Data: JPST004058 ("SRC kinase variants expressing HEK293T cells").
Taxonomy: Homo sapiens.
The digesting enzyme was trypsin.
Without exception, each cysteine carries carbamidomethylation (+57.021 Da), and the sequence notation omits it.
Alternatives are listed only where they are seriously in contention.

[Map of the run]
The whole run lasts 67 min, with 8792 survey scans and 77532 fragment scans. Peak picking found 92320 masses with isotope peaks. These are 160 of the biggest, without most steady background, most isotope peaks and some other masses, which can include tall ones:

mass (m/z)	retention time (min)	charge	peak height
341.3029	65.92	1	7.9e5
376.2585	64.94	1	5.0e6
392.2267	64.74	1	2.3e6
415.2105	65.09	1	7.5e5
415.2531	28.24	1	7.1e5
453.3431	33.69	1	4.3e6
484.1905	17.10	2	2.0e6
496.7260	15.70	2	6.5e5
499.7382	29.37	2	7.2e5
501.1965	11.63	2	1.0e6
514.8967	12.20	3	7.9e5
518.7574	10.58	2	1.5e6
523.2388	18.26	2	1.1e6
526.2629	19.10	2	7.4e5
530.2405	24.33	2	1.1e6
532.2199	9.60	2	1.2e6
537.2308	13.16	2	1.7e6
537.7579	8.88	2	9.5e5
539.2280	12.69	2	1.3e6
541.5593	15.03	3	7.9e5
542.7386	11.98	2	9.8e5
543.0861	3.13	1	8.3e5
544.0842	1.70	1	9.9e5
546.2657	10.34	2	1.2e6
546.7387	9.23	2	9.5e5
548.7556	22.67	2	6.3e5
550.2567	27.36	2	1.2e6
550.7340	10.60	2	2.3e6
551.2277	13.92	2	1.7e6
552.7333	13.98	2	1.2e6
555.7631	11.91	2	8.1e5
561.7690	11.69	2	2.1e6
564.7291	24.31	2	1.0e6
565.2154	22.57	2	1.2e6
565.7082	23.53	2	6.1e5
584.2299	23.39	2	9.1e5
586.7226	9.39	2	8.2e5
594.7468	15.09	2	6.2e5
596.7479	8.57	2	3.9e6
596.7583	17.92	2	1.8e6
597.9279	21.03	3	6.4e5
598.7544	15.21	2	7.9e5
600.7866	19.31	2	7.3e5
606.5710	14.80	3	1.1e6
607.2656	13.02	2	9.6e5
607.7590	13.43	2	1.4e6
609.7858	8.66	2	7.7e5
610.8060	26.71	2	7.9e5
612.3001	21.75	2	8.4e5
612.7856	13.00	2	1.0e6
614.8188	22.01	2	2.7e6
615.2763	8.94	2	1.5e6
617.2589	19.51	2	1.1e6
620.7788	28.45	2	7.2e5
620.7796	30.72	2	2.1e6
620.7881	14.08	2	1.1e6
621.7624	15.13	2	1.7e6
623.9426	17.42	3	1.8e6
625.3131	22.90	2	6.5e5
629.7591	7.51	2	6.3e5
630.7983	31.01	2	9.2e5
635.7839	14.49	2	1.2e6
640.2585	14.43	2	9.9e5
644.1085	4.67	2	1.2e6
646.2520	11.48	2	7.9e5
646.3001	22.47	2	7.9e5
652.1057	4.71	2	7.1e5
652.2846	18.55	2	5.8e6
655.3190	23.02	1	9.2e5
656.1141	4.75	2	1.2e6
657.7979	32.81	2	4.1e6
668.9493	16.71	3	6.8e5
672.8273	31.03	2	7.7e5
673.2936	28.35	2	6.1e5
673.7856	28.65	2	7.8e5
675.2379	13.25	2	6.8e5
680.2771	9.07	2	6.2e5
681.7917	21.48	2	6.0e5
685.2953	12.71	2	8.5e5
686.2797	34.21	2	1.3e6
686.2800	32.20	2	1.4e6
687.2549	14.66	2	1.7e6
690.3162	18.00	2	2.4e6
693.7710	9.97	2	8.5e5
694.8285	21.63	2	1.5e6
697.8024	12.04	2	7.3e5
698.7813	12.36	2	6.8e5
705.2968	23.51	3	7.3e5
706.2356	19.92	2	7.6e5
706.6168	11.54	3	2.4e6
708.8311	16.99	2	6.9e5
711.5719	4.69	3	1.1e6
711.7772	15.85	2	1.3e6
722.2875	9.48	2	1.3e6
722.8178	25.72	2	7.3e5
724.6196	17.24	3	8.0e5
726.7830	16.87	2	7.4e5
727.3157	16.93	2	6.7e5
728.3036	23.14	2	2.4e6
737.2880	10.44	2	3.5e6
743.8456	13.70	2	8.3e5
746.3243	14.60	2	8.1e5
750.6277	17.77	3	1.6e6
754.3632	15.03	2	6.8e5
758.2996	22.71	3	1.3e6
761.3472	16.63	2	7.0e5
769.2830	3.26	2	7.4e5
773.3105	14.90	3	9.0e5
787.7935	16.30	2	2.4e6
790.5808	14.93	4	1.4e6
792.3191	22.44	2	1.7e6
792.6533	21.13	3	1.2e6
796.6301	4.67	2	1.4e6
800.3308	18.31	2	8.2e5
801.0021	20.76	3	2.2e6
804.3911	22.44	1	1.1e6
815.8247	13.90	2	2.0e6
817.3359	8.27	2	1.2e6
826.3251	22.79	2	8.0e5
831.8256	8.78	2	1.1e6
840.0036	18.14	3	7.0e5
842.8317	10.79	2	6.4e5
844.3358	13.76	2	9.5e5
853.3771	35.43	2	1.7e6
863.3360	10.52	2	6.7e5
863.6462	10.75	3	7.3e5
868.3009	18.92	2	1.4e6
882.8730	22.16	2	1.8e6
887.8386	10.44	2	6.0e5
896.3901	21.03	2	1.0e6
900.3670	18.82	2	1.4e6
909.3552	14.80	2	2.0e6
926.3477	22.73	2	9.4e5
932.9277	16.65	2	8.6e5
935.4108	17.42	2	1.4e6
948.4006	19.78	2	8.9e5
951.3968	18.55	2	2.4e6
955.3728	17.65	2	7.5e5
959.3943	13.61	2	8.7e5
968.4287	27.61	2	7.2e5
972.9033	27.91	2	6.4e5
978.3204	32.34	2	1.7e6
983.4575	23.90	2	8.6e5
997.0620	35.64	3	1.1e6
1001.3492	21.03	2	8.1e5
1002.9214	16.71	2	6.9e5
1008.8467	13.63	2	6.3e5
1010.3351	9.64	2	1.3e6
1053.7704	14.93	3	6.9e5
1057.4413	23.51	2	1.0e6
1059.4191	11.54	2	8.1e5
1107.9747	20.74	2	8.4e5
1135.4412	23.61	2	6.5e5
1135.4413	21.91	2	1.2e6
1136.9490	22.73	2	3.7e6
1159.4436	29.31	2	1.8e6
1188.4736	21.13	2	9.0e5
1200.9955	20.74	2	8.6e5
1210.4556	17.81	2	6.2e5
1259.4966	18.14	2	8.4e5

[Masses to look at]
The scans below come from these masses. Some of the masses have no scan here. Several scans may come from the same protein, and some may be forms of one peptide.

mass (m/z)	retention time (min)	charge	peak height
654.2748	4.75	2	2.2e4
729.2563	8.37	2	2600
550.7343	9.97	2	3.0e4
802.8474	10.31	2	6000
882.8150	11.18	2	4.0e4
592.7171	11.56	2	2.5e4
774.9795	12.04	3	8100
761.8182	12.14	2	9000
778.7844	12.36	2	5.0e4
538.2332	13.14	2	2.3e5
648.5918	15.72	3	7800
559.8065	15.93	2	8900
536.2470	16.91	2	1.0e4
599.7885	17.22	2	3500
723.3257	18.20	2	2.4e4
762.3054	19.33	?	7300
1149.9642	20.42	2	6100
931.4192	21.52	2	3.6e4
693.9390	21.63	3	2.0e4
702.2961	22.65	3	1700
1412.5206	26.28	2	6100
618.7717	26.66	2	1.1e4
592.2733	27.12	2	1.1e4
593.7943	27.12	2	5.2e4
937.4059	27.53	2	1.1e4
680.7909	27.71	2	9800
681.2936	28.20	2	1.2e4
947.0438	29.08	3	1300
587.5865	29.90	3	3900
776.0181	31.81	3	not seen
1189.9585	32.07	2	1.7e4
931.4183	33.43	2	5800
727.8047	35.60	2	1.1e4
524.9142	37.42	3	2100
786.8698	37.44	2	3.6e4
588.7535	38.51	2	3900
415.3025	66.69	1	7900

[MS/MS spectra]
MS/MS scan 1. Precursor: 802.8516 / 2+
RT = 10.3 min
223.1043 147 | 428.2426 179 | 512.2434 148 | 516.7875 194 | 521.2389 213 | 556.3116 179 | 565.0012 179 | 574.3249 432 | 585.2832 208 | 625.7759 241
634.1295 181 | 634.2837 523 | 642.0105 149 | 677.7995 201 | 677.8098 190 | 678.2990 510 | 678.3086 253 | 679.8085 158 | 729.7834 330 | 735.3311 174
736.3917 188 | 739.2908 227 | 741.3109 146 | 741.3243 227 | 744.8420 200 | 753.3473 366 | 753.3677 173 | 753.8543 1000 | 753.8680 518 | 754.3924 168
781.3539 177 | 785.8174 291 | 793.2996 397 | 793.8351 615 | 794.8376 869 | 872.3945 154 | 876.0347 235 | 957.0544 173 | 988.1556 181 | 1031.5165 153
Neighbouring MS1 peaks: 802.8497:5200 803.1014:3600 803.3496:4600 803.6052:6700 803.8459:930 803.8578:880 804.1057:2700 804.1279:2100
First choice: SYSPDGKES[Phospho]PSDKK
Certainty: 0.90
Assignments: 223.10: a2; 556.31: y5-18; 574.32: y5; 585.28: y11-98^2; 625.78: y11-17^2; 634.28: y11^2; 677.80: y12^2; 729.78: b13^2; 735.33: b7; 741.32: y6; 753.85: precursor-98^2; 793.84: precursor-18^2

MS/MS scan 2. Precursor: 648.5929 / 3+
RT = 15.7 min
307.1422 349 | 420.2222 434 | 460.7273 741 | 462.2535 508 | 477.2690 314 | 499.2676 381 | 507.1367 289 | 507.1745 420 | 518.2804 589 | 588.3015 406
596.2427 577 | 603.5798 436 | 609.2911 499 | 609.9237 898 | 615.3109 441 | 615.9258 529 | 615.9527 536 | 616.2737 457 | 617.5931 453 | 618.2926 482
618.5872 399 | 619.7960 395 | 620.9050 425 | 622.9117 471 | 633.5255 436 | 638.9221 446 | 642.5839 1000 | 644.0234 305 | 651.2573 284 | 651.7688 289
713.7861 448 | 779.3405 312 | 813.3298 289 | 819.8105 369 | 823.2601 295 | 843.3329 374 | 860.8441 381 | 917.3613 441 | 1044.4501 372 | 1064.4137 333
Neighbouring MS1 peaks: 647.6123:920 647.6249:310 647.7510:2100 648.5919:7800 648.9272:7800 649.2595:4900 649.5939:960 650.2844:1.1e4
First choice: no peptide assigned

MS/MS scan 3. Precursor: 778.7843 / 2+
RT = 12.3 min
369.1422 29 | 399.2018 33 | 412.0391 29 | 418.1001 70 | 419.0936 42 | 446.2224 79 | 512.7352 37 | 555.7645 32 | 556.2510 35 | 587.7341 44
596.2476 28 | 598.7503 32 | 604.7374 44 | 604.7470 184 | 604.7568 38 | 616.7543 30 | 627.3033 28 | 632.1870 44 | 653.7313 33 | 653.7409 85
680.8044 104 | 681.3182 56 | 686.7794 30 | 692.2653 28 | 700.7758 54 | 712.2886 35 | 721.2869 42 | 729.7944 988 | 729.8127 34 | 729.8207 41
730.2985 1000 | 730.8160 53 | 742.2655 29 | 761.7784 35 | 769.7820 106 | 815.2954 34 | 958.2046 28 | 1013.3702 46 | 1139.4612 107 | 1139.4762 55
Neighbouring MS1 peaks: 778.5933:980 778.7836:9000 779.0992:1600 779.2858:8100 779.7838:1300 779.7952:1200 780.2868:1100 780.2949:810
First choice: SYS[Phospho]PDGKES[Phospho]PSDK
Certainty: 0.90
Assignments: 418.10: b3; 446.22: y4; 604.75: y11-98^2; 653.73: y11^2; 729.79: precursor-98^2; 730.30: precursor-98^2+i; 742.27: y6; 769.78: precursor-18^2; 815.30: b7; 1139.46: y10

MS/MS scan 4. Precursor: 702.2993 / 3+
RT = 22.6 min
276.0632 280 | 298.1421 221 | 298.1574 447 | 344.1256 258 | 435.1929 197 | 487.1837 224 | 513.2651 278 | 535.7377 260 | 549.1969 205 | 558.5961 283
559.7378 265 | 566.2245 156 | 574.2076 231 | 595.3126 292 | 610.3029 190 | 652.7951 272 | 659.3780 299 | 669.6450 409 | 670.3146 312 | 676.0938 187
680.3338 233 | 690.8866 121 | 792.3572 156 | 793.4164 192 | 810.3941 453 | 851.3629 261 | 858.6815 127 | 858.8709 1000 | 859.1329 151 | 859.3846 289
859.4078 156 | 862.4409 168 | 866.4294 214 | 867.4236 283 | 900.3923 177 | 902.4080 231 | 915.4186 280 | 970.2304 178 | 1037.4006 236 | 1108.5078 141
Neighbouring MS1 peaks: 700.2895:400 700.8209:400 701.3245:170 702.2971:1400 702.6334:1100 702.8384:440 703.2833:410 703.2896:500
First choice: DCLPEREPASCES[Phospho]PHLK
Certainty: 0.85
Other contenders: DCLPEREPAS[Phospho]CESPHLK, probability 0.05
The peaks do not settle the modification site.
Assignments (first sequence): 276.06: b2; 669.65: precursor-98^3; 680.33: int. PEREPA; 858.87: y14^2; 866.43: y15-98^2; 900.39: b7; 915.42: y15^2; 1037.40: y8

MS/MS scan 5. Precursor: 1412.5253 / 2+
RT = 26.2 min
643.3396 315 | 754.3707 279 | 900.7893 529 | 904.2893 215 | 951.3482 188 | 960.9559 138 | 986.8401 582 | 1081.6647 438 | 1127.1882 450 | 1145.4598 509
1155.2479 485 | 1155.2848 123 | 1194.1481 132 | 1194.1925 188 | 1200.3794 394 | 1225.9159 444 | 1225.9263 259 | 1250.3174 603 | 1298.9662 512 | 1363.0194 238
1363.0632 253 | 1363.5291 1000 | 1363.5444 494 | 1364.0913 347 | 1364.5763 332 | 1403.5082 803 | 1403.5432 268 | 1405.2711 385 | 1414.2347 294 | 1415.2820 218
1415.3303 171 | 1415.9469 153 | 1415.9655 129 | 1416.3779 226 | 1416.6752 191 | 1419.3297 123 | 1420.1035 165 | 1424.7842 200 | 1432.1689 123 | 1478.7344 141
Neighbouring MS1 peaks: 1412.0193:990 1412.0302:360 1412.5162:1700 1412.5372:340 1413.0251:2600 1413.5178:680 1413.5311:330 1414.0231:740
First choice: not identified

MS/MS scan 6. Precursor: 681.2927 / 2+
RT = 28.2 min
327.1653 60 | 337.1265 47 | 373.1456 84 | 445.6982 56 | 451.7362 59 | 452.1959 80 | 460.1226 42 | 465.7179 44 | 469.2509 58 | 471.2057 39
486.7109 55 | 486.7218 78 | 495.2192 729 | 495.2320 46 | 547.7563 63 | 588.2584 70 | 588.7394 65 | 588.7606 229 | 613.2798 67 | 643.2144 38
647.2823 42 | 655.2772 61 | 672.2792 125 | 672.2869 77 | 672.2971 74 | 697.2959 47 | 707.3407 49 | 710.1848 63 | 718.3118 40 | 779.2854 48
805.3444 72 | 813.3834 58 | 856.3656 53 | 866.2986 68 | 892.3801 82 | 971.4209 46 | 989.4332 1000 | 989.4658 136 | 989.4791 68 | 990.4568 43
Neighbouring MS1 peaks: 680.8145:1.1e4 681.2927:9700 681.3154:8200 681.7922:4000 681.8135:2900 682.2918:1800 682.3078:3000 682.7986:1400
First choice: EGWPSSAY[Phospho]GVTK
Certainty: 0.99
Assignments: 373.15: b3; 452.20: b4-18; 486.71: y9-17^2; 495.22: y9^2; 588.26: y10^2; 643.21: int. PSSAY[Phospho]G; 647.28: y5; 672.29: precursor-18^2; 697.30: b7-18; 718.31: y6; 805.34: y7; 892.38: y8; 971.42: y9-18; 989.43: y9

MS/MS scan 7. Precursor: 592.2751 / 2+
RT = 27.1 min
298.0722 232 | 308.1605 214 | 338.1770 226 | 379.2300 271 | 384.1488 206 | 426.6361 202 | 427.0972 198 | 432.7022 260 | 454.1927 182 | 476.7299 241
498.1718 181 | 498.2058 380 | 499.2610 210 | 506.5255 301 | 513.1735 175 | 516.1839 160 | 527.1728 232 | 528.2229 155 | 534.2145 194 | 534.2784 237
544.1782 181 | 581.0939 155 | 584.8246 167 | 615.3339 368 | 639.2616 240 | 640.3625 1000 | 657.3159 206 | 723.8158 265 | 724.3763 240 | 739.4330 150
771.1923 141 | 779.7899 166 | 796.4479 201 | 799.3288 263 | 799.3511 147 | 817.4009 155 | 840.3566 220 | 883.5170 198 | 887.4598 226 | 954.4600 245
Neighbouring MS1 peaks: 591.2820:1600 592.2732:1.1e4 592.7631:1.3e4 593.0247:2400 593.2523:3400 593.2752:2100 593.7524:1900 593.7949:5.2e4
First choice: Y[Phospho]GSGVLPDAPK
Certainty: 0.55
Other contenders: YGS[Phospho]GVLPDAPK, probability 0.30
The peaks do not settle the modification site.
Assignments (first sequence): 427.10: b4-18; 516.18: a5; 544.18: b5; 639.26: b6-18; 640.36: y6; 739.43: y7; 796.45: y8

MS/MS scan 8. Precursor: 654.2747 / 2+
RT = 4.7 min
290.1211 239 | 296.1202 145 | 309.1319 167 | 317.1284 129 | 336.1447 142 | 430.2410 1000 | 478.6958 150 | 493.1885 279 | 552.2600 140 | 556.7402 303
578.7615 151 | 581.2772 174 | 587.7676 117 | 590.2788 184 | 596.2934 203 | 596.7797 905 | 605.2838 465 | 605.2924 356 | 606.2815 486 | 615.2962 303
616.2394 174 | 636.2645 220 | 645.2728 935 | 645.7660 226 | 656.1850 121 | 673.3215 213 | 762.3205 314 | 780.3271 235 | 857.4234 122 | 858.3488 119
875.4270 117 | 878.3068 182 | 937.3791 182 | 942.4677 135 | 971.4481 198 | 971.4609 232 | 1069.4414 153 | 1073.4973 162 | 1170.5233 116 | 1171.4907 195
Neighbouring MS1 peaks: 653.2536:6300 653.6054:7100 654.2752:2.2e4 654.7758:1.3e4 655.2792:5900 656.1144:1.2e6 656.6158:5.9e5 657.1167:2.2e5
First choice: HTNPSSSS[Phospho]PGTR
Certainty: 0.70
Other contenders: HTNPSS[Phospho]SSPGTR, probability 0.10; HTNPSSS[Phospho]SPGTR, probability 0.05
The peaks do not settle the modification site.
Assignments (first sequence): 430.24: y4; 605.28: precursor-98^2; 645.27: precursor-18^2; 645.77: precursor-17^2; 673.32: y7-98; 780.33: b8-98; 857.42: y9-98; 858.35: y8; 878.31: b8; 937.38: y9-18; 971.45: y10-98; 1069.44: y10

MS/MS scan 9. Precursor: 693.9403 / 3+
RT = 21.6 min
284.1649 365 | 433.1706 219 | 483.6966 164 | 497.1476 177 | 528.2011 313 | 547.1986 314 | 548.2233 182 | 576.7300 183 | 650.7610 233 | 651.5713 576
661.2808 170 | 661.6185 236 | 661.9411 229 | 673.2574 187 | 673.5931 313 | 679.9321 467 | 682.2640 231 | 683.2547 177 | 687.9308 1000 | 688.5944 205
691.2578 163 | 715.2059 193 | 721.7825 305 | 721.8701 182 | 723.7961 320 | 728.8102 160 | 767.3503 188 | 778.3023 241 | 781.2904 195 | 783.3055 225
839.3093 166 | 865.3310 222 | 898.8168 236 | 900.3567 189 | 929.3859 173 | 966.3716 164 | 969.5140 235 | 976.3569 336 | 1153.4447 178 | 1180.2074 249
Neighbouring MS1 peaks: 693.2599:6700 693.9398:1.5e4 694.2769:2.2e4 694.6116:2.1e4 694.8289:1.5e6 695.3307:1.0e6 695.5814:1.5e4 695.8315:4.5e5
First choice: CRDDSFFGETSHNY[Phospho]HK
Certainty: 0.99
Assignments: 433.17: y6^2; 483.70: y7^2; 547.20: b4; 548.22: y8^2; 576.73: y9^2; 661.28: precursor-98^3; 661.62: precursor-98^3+i; 687.93: precursor-18^3; 723.80: y11^2; 778.30: y5; 781.29: b6; 865.33: y6; 898.82: b14^2; 966.37: y7

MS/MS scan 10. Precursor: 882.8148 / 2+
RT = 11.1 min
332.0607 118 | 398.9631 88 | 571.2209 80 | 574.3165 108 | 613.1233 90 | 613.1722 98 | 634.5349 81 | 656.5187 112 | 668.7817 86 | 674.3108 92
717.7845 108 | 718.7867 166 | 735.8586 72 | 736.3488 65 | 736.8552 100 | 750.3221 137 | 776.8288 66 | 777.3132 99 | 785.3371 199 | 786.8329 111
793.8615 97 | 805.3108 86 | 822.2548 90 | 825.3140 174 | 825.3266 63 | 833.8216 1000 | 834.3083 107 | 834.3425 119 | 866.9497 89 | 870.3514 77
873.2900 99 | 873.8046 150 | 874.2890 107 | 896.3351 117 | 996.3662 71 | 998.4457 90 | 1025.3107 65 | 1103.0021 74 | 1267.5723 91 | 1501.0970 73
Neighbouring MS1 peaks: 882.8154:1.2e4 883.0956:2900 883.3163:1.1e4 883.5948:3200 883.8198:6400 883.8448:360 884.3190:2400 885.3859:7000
First choice: S[Phospho]YS[Phospho]PDGKES[Phospho]PSDKK
Certainty: 0.45
Other contenders: SY[Phospho]S[Phospho]PDGKES[Phospho]PSDKK, probability 0.15
The peaks do not settle the modification site.
Assignments (first sequence): 574.32: y5; 668.78: y12-98^2; 717.78: y12^2; 750.32: y13-98^2; 833.82: precursor-98^2; 870.35: y7; 873.80: precursor-18^2; 874.29: precursor-17^2; 998.45: y8; 1267.57: y11

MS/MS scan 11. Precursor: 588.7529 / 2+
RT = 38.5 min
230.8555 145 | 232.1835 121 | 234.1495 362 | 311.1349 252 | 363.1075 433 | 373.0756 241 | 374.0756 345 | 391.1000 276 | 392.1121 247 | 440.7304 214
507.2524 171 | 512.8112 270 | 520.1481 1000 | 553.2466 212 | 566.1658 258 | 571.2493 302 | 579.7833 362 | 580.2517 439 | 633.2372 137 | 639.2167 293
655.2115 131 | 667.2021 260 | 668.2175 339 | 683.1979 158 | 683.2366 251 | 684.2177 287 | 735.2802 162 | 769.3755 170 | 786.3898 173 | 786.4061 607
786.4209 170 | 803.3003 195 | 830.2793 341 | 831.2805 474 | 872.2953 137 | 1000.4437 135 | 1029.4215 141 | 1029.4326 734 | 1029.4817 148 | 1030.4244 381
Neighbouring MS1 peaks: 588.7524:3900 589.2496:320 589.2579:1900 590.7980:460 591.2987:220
First choice: FY[Phospho]EFYLSK
Certainty: 0.99
Assignments: 363.11: a2; 391.10: b2; 520.15: b3; 769.38: y6-17; 786.41: y6; 830.28: b5; 1029.43: y7

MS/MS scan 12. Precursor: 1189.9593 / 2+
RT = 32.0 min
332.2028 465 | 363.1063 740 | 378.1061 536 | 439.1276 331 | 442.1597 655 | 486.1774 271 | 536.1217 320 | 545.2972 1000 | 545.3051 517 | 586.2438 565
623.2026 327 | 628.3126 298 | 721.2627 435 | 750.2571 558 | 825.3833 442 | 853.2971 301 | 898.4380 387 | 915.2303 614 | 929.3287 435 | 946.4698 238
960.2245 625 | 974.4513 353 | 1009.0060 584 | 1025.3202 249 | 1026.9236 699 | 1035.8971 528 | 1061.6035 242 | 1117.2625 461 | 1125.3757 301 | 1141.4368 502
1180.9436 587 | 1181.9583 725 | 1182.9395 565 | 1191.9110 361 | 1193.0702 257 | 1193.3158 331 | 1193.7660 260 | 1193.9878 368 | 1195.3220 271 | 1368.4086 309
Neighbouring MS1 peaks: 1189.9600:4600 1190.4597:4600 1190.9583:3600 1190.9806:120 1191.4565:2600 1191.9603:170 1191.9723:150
First choice: FYCDYCDTY[Phospho]LTHDSPSVR
Certainty: 0.35
Other contenders: FYCDY[Phospho]CDTYLTHDSPSVR, probability 0.10; FYCDYCDT[Phospho]YLTHDSPSVR, probability 0.05
The peaks do not settle the modification site.
Assignments (first sequence): 545.31: y5; 898.44: y8; 1125.38: b8; 1180.94: precursor-18^2; 1368.41: b9

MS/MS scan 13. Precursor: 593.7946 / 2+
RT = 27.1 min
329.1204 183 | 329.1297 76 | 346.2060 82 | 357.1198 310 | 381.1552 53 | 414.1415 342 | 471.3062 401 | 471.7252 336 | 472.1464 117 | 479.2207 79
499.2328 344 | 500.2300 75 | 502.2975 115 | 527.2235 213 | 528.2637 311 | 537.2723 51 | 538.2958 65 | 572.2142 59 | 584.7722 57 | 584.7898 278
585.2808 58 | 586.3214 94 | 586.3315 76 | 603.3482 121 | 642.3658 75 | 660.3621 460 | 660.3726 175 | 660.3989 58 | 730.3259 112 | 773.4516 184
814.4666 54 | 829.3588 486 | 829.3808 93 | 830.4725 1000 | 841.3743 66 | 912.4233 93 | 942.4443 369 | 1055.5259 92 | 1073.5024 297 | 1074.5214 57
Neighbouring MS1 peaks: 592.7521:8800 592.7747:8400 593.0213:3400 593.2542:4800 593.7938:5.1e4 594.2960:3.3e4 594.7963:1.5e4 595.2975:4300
First choice: LY[Phospho]GLGTGVAQK
Certainty: 0.99
Assignments: 329.13: a2; 346.21: y3; 357.12: b2; 414.14: b3; 499.23: a4; 502.30: y5; 527.22: b4; 584.79: precursor-18^2; 585.28: precursor-17^2; 586.32: y6-17; 603.35: y6; 642.37: y7-18; 660.37: y7; 773.45: y8; 830.47: y9; 841.37: b8; 912.42: b9; 1073.50: y10

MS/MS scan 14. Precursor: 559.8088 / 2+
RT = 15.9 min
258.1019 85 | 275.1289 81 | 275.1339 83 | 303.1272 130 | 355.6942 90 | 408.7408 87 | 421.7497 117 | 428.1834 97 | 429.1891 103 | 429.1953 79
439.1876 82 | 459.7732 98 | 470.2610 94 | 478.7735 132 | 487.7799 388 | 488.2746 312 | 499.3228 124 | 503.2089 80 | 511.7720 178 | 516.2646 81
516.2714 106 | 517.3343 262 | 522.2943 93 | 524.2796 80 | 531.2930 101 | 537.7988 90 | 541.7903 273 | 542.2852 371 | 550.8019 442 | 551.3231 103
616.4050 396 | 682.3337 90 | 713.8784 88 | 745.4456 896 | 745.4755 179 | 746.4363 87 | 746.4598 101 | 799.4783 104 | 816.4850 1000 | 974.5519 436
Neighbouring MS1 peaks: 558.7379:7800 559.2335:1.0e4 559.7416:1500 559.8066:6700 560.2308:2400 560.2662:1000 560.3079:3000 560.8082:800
First choice: GSGTAEVELKK
Certainty: 0.99
Assignments: 275.13: a4; 303.13: b4; 408.74: y7^2; 429.20: int. AEVE; 478.77: y9-18^2; 487.78: y9^2; 499.32: y4-18; 503.21: b6; 517.33: y4; 522.29: y10-18^2; 531.29: y10^2; 550.80: precursor-18^2; 616.41: y5; 745.45: y6; 816.49: y7; 974.55: y9

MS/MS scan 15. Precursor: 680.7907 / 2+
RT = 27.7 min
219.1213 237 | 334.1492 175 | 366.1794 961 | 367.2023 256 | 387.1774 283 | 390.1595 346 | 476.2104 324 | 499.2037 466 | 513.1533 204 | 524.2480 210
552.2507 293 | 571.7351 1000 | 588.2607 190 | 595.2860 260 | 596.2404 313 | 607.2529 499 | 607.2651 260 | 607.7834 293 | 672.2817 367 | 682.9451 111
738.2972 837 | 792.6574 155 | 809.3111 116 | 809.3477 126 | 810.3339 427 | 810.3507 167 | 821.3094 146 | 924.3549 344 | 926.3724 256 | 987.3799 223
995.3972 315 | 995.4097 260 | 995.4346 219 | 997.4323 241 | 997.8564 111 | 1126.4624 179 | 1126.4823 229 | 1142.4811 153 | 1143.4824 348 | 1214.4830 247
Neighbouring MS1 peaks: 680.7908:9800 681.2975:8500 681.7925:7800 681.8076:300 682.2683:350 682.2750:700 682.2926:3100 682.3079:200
First choice: FAFADAPNHY[Phospho]K
Certainty: 0.99
Assignments: 366.18: b3; 524.25: a5; 552.25: b5; 571.74: y9^2; 607.25: y10^2; 672.28: precursor-17^2; 738.30: y5; 809.35: y6; 924.35: y7; 995.40: y8; 1142.48: y9; 1214.48: b10

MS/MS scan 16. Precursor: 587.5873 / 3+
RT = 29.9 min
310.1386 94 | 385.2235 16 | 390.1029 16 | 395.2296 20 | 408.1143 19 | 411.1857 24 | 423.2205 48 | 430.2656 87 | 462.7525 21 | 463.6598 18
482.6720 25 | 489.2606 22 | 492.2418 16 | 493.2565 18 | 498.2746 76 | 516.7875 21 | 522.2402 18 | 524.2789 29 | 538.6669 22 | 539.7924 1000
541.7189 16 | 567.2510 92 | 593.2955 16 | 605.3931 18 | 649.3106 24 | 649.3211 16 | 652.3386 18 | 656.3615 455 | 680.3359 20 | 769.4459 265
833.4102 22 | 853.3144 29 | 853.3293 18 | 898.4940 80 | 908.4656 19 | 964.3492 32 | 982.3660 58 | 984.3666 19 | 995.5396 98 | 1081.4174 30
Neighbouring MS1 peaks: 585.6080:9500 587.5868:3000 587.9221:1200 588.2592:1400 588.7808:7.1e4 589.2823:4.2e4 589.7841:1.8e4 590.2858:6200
First choice: HAEASAIVEY[Phospho]AYNDK
Certainty: 0.50
Other contenders: HAEASAIVEYAY[Phospho]NDK, probability 0.40
The peaks do not settle the modification site.
Assignments (first sequence): 482.67: y7-18^2; 567.25: b6; 652.34: a7; 680.34: b7; 853.31: y6; 964.35: y7-18; 982.37: y7; 1081.42: y8

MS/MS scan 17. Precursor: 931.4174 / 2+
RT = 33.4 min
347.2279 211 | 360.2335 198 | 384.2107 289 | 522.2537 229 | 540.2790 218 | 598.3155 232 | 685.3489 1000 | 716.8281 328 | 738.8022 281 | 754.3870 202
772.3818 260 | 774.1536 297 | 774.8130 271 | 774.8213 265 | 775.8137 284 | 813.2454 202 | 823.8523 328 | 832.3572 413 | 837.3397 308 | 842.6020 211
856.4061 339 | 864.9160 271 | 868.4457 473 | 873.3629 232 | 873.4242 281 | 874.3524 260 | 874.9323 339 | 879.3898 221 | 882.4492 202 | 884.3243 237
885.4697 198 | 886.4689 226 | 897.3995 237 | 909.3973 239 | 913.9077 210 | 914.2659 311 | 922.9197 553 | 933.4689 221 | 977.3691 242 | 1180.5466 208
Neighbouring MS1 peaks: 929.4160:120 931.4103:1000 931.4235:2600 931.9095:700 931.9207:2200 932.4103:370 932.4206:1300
First choice: SLLENQSLSSS[Phospho]CESLK
Certainty: 0.35
Other contenders: SLLENQSLSS[Phospho]SCESLK, probability 0.25; SLLENQSLS[Phospho]SSCESLK, probability 0.20
The peaks do not settle the modification site.
Assignments (first sequence): 347.23: y3; 685.35: b6; 772.38: b7; 774.81: y13^2; 868.45: b8-17; 879.39: y8-98; 885.47: b8; 977.37: y8

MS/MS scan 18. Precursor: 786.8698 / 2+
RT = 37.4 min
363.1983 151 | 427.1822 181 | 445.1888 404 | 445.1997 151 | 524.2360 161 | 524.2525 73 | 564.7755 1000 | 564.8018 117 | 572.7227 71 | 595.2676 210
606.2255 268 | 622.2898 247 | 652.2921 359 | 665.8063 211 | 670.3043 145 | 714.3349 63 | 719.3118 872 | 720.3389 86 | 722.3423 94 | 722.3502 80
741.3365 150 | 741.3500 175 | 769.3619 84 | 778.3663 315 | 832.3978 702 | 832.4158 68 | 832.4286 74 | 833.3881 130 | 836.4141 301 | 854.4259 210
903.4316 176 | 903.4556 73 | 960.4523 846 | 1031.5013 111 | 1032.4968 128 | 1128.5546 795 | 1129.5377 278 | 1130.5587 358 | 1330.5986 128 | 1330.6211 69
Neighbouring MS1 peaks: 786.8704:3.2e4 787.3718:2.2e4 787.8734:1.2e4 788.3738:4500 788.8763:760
First choice: ELSDPAGAIIY[Phospho]TSR
Certainty: 0.99
Assignments: 363.20: y3; 427.18: b4-18; 445.19: b4; 524.24: b5-18; 564.78: y10^2; 595.27: b6-18; 606.23: y4; 622.29: y11^2; 652.29: b7-18; 665.81: y12^2; 670.30: b7; 719.31: y5; 722.35: y13^2; 741.34: b8; 832.40: y6; 836.41: b9-18; 854.43: b9; 903.43: y7; 960.45: y8; 1031.50: y9; 1032.50: y9+i; 1128.55: y10; 1330.60: y12

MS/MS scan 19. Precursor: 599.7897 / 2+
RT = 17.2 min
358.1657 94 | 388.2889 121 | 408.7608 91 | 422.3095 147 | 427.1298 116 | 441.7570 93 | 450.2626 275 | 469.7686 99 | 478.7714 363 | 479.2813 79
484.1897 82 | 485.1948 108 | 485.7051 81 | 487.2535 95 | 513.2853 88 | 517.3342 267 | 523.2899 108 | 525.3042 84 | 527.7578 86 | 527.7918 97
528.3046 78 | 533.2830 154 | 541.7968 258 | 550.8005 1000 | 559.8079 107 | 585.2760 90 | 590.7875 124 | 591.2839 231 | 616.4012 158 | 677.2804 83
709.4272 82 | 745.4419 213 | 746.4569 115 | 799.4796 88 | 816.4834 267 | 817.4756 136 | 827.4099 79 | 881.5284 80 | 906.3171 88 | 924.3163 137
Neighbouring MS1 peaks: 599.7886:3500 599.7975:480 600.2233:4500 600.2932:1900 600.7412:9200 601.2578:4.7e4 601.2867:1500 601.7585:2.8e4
Compared with scan 14, this peptide measures about 79.96 Da heavier. Recurring here: scan 14's y4, y5, y6 and y7. Moved by the same mass, divided by the ion's charge: scan 14's y9^2 to 527.76.
First choice: GSGT[Phospho]AEVELKK
Certainty: 0.98
Assignments: 388.29: y3; 450.26: y8-98^2; 478.77: y9-98^2; 485.19: b6-98; 517.33: y4; 527.76: y9^2; 550.80: precursor-98^2; 590.79: precursor-18^2; 591.28: precursor-17^2; 616.40: y5; 745.44: y6; 816.48: y7

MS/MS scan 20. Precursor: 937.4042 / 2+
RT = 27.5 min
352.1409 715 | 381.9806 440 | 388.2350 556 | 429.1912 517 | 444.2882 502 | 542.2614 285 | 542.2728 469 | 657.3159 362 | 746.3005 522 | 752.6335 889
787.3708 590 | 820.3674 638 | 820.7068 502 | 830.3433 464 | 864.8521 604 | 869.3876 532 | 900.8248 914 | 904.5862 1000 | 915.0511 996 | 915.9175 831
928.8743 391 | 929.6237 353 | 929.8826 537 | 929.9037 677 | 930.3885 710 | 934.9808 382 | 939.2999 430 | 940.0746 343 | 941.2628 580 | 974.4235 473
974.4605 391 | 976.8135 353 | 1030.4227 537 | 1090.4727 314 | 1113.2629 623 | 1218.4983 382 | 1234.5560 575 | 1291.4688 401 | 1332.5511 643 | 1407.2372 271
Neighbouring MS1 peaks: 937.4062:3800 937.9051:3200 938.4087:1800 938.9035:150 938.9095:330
First choice: HQYINEDEY[Phospho]EVNLK
Certainty: 0.90
Assignments: 429.19: b3; 542.27: b4; 928.87: precursor-17^2; 974.42: y7; 1218.50: y9; 1332.55: y10

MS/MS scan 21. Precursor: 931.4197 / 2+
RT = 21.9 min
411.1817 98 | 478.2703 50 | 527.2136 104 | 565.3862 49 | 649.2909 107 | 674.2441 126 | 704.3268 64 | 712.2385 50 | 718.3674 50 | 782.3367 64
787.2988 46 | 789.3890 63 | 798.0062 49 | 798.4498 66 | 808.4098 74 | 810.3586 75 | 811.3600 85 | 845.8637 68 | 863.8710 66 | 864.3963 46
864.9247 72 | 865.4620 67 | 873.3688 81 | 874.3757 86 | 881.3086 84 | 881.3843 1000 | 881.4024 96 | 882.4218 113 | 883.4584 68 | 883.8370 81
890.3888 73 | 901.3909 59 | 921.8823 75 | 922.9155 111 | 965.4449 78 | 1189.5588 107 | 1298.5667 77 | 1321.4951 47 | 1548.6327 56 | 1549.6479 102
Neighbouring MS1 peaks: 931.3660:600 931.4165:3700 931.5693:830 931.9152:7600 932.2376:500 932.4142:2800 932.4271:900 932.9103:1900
First choice: SLLENQS[Phospho]LSSSCESLK
Certainty: 0.30
Other contenders: SLLENQSLS[Phospho]SSCESLK, probability 0.20
The peaks do not settle the modification site.
Assignments (first sequence): 810.36: y7; 882.42: precursor-98^2; 922.92: precursor-17^2; 965.44: b8; 1548.63: y13; 1549.65: y13+i

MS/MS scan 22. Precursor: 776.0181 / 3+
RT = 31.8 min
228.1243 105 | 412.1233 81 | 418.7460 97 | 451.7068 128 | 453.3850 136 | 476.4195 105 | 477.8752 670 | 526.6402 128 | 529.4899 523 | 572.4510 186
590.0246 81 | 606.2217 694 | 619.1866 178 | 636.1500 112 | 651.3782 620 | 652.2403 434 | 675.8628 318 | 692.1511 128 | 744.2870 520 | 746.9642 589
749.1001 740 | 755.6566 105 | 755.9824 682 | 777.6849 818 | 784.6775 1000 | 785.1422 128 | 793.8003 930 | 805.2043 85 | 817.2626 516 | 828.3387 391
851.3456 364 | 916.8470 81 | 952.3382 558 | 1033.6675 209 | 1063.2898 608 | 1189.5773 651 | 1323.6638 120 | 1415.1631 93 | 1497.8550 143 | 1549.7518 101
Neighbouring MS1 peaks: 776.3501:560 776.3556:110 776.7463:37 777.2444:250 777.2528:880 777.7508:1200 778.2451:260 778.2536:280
First choice: no reliable match

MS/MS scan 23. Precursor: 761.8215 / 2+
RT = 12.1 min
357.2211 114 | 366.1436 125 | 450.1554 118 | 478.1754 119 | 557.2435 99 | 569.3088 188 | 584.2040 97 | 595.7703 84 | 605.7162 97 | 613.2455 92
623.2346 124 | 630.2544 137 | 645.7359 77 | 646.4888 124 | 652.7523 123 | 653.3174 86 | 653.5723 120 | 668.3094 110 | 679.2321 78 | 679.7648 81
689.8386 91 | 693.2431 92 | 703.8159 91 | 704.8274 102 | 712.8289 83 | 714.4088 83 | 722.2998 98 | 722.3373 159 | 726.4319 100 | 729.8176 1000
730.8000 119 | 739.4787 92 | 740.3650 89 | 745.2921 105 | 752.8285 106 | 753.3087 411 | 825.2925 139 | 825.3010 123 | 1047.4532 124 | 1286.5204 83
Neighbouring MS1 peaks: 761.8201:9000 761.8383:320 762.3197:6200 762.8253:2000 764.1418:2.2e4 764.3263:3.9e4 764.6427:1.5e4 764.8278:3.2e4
First choice: SIRPDNM[Oxidation]SEY[Phospho]SK
Certainty: 0.65
Other contenders: SIRPDNM[Oxidation]S[Phospho]EYSK, probability 0.15; SIRPDNM[Oxidation]SEYS[Phospho]K, probability 0.10
The peaks do not settle the modification site.
Assignments (first sequence): 357.22: b3; 569.31: b5; 652.75: y10-18^2; 679.76: b11-18^2; 693.24: y5; 712.83: precursor-98^2; 729.82: precursor-64^2; 753.31: precursor-17^2

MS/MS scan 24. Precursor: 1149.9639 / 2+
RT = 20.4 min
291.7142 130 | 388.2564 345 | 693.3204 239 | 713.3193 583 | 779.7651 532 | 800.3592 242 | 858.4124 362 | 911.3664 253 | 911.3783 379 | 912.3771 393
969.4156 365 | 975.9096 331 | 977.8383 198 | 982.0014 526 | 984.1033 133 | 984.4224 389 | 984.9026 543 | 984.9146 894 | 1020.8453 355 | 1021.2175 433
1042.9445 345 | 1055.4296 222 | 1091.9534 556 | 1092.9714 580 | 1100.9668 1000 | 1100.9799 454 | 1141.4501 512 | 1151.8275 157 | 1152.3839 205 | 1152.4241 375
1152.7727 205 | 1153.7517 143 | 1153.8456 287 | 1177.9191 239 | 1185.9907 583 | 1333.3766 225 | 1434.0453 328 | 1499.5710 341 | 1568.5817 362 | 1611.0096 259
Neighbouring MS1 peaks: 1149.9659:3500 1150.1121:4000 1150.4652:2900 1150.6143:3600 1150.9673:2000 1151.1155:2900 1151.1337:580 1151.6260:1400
First choice: SEDPPGQEAGSEEEGSSAS[Phospho]GLAK
Certainty: 0.65
Other contenders: SEDPPGQEAGSEEEGSS[Phospho]ASGLAK, probability 0.15; SEDPPGQEAGSEEEGS[Phospho]SASGLAK, probability 0.10
The peaks do not settle the modification site.
Assignments (first sequence): 388.26: y4; 713.32: y7; 800.36: y8; 911.38: b9; 912.38: b9+i; 975.91: y20-17^2; 984.42: y20^2; 1055.43: b11; 1100.98: precursor-98^2; 1141.45: precursor-17^2; 1499.57: b15; 1568.58: b16-18

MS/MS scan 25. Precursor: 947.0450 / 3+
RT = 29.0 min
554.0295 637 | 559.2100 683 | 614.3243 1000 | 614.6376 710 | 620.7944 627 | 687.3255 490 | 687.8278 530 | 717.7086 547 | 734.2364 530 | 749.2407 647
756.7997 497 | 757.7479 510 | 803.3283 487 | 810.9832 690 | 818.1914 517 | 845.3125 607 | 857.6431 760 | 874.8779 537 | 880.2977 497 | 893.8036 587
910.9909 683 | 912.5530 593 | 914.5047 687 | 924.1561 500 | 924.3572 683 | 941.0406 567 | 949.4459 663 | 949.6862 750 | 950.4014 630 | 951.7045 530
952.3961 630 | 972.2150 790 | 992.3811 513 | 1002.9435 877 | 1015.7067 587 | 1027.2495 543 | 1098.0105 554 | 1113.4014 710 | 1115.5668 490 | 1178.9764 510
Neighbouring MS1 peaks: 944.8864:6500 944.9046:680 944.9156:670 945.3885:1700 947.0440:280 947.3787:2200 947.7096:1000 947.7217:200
First choice: S[Phospho]QTTTERDS[Phospho]DTDVEEEELPVENR
Certainty: 0.20
Other contenders: S[Phospho]QTT[Phospho]TERDSDTDVEEEELPVENR, probability 0.10; S[Phospho]QT[Phospho]TTERDSDTDVEEEELPVENR, probability 0.10; S[Phospho]QTTT[Phospho]ERDSDTDVEEEELPVENR, probability 0.05
The peaks do not settle the modification site.
Assignments (first sequence): 614.32: y5; 749.24: b12^2; 941.04: precursor-18^3; 1113.40: b18^2

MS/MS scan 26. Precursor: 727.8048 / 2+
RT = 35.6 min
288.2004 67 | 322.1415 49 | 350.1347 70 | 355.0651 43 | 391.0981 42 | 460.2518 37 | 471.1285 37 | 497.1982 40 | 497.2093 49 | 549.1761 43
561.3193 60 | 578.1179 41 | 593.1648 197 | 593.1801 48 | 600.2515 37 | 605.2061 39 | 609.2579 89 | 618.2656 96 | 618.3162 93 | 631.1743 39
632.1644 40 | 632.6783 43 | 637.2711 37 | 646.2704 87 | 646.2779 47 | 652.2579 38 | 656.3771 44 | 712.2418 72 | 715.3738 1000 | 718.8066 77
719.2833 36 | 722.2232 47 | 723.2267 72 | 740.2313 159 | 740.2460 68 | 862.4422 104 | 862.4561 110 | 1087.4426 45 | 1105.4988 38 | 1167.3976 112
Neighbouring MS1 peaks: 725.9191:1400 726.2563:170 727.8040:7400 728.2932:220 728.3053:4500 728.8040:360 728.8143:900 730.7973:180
First choice: YGEY[Phospho]FPGTGDLR
Certainty: 0.99
Assignments: 288.20: y2; 322.14: a3; 350.13: b3; 460.25: y4; 593.16: b4; 618.32: y6; 637.27: y11-18^2; 646.27: y11^2; 712.24: a5; 715.37: y7; 719.28: precursor-17^2; 722.22: b5-18; 740.23: b5; 862.44: y8; 1167.40: b10

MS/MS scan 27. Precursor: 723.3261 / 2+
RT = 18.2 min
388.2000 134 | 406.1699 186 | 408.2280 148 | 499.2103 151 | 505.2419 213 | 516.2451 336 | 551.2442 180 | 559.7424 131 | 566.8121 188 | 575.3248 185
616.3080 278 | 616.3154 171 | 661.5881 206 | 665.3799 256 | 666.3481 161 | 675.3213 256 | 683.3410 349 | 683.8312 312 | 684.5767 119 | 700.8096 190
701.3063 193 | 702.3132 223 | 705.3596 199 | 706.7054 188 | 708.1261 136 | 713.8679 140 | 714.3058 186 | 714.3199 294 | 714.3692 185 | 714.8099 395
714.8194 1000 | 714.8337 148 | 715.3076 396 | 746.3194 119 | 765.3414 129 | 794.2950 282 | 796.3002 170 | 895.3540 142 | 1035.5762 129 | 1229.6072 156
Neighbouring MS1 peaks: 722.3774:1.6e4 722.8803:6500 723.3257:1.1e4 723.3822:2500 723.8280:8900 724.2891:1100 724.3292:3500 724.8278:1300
First choice: RTEEGPTLS[Phospho]YGR
Certainty: 0.25
Other contenders: RTEEGPT[Phospho]LSYGR, probability 0.25; RTEEGPTLSY[Phospho]GR, probability 0.05
The peaks do not settle the modification site.
Assignments (first sequence): 499.21: b4-17; 516.25: b4; 714.32: precursor-18^2; 714.81: precursor-17^2; 715.31: precursor-17^2+i

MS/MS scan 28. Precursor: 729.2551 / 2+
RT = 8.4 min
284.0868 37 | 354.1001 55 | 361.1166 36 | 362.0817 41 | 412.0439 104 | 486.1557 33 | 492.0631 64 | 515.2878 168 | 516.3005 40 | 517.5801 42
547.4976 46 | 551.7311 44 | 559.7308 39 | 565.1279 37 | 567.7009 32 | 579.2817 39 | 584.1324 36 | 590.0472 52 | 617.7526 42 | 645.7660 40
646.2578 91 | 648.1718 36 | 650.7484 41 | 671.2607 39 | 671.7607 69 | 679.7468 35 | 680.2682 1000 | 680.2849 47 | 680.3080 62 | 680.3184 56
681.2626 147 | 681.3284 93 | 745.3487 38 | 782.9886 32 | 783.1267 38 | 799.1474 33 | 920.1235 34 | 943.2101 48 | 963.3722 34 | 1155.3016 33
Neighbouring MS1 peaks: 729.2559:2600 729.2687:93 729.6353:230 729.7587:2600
First choice: S[Phospho]GDEDEDDPDKR
Certainty: 0.98
Assignments: 486.16: b5-98; 515.29: y4; 559.73: y9^2; 584.13: b5; 645.77: y11^2; 680.27: precursor-98^2; 745.35: y6; 943.21: b8; 1155.30: b10

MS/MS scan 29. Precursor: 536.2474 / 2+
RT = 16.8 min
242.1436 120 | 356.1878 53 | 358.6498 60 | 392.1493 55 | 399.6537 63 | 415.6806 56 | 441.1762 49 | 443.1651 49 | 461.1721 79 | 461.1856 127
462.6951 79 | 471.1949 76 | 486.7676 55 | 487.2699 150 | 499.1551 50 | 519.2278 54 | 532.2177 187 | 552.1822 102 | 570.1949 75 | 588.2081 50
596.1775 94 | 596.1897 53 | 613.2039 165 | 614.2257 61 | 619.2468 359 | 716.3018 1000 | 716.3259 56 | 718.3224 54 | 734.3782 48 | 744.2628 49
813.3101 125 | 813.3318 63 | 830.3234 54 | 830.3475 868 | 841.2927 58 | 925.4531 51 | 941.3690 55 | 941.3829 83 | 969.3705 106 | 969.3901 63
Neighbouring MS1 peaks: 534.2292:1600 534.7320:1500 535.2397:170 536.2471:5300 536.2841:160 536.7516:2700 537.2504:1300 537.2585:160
First choice: IQNPSAY[Phospho]AK
Certainty: 0.99
Assignments: 356.19: b3; 358.65: y6^2; 415.68: y7^2; 461.19: y3; 471.19: y8-17^2; 532.22: y4; 570.19: int. PSAY[Phospho]A; 619.25: y5; 716.30: y6; 813.31: y7-17; 830.35: y7; 941.38: y8-17

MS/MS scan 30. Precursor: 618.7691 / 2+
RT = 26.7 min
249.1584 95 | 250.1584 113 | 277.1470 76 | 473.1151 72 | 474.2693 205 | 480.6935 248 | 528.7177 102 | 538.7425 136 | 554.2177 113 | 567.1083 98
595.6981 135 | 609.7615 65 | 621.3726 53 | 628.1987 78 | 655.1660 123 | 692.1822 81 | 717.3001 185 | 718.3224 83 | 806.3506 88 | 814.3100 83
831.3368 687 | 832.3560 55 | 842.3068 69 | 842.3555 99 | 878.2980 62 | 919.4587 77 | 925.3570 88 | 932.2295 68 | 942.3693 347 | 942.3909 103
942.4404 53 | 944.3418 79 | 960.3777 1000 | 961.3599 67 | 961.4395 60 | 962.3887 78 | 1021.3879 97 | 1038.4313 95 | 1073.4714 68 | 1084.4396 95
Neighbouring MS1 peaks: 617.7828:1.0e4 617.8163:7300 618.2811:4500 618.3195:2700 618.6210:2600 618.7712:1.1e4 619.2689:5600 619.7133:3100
First choice: YLENY[Phospho]DAIR
Certainty: 0.99
Assignments: 249.16: a2; 474.27: y4; 480.69: y7^2; 528.72: y8-17^2; 609.76: precursor-18^2; 717.30: y5; 814.31: y6-17; 831.34: y6; 878.30: b6; 942.37: y7-18; 960.38: y7; 1073.47: y8

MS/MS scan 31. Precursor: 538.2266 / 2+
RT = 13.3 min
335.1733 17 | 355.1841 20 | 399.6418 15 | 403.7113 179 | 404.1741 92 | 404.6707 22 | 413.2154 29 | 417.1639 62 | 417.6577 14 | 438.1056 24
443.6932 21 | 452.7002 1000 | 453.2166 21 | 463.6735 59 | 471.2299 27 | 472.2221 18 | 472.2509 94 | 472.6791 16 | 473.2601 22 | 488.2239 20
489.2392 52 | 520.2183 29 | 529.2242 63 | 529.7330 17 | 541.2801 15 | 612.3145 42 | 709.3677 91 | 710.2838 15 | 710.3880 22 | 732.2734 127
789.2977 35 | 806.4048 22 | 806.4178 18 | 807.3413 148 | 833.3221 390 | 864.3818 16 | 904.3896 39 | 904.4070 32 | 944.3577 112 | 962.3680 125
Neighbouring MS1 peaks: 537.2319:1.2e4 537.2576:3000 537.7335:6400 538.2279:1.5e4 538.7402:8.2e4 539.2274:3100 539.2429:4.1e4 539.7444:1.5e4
First choice: LETY[Phospho]ENAR
Certainty: 0.99
Assignments: 417.16: y6^2; 471.23: y4-18; 472.68: y7-18^2; 489.24: y4; 529.22: precursor-18^2; 732.27: y5; 833.32: y6; 944.36: y7-18; 962.37: y7

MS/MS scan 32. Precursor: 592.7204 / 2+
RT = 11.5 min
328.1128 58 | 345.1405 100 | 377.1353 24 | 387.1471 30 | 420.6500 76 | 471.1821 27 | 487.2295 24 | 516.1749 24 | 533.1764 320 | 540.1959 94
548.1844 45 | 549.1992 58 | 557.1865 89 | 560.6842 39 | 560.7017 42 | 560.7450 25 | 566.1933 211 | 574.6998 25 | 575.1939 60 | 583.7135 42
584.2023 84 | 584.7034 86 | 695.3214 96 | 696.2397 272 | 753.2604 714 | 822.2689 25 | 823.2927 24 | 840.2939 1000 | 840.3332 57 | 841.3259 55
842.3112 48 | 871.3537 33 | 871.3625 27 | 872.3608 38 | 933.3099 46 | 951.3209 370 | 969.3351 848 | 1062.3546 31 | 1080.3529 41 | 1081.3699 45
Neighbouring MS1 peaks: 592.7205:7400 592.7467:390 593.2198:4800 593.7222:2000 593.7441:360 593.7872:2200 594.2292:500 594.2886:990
First choice: SQESGYY[Phospho]DR
Certainty: 0.98
Assignments: 328.11: b3-17; 345.14: b3; 377.14: y5^2; 420.65: y6^2; 471.18: b5-18; 533.18: y3; 540.20: y8-18^2; 549.20: y8^2; 583.71: precursor-18^2; 584.20: precursor-17^2; 584.70: precursor-17^2+i; 696.24: y4; 753.26: y5; 840.29: y6; 951.32: y7-18; 969.34: y7

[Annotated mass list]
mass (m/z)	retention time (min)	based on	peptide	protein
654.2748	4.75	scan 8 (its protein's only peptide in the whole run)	HTNPSSSS[Phospho]PGTR (site uncertain)	TGFBRAP1 (rests on one peptide)
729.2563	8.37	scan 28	S[Phospho]GDEDEDDPDKR	HDAC1
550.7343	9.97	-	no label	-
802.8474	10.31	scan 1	SYSPDGKES[Phospho]PSDKK	MATR3
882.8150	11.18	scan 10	S[Phospho]YS[Phospho]PDGKES[Phospho]PSDKK (only a guess)	MATR3, if the peptide is right
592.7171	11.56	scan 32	SQESGYY[Phospho]DR	MATR3
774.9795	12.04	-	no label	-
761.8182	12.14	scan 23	SIRPDNM[Oxidation]SEY[Phospho]SK (site uncertain)	HDAC1 (or a close relative)
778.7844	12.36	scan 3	SYS[Phospho]PDGKES[Phospho]PSDK	MATR3
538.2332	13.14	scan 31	LETY[Phospho]ENAR	PRPF6
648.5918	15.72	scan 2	no label	-
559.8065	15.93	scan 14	GSGTAEVELKK	PKM
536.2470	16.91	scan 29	IQNPSAY[Phospho]AK	LARP4B
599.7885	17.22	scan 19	GSGT[Phospho]AEVELKK	PKM
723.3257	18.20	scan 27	RTEEGPTLS[Phospho]YGR (only a guess)	MATR3, if the peptide is right
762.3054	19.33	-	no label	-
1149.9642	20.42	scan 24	SEDPPGQEAGSEEEGSSAS[Phospho]GLAK (site uncertain)	CLUH
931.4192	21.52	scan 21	SLLENQS[Phospho]LSSSCESLK (only a guess)	GOLGB1, if the peptide is right
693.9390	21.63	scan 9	CRDDSFFGETSHNY[Phospho]HK	MATR3
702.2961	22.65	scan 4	DCLPEREPASCES[Phospho]PHLK (site uncertain)	SSH2
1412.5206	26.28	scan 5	no label	-
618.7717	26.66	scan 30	YLENY[Phospho]DAIR	UCHL3
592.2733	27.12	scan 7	Y[Phospho]GSGVLPDAPK (site uncertain)	RTF1
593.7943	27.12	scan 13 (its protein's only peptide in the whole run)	LY[Phospho]GLGTGVAQK	CNOT8 (rests on one peptide)
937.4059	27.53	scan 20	HQYINEDEY[Phospho]EVNLK	USP7
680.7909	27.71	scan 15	FAFADAPNHY[Phospho]K	TBC1D22A
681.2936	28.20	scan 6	EGWPSSAY[Phospho]GVTK	CBR1
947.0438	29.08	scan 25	S[Phospho]QTTTERDS[Phospho]DTDVEEEELPVENR (only a guess)	MDC1, if the peptide is right
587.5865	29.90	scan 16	HAEASAIVEY[Phospho]AYNDK (site uncertain)	PUM3
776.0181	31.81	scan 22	no label	-
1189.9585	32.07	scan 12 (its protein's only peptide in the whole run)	FYCDYCDTY[Phospho]LTHDSPSVR (only a guess)	SNRPC, if the peptide is right (rests on one peptide)
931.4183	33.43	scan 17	SLLENQSLSSS[Phospho]CESLK (site uncertain)	GOLGB1
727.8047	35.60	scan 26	YGEY[Phospho]FPGTGDLR	HDAC1 (or a close relative)
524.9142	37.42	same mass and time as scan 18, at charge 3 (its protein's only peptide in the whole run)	ELSDPAGAIIY[Phospho]TSR	PFAS (rests on one peptide)
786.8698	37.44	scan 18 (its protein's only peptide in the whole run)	ELSDPAGAIIY[Phospho]TSR	PFAS (rests on one peptide)
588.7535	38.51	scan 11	FY[Phospho]EFYLSK	ZMYM3
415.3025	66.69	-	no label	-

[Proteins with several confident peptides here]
- Scans 1, 3, 9 and 32: 4 peptides of Matrin-3 (MATR3, P43243). These scans cover residues 208-216, 230-245 and 596-609 of its 847 residues. Scans 10 and 27 may belong here too.
- Scans 23, 26 and 28: 3 peptides of Histone deacetylase 1 (HDAC1, Q13547). These scans cover residues 78-89, 201-212 and 393-404 of its 482 residues. 2 of the peptides could also come from a close relative.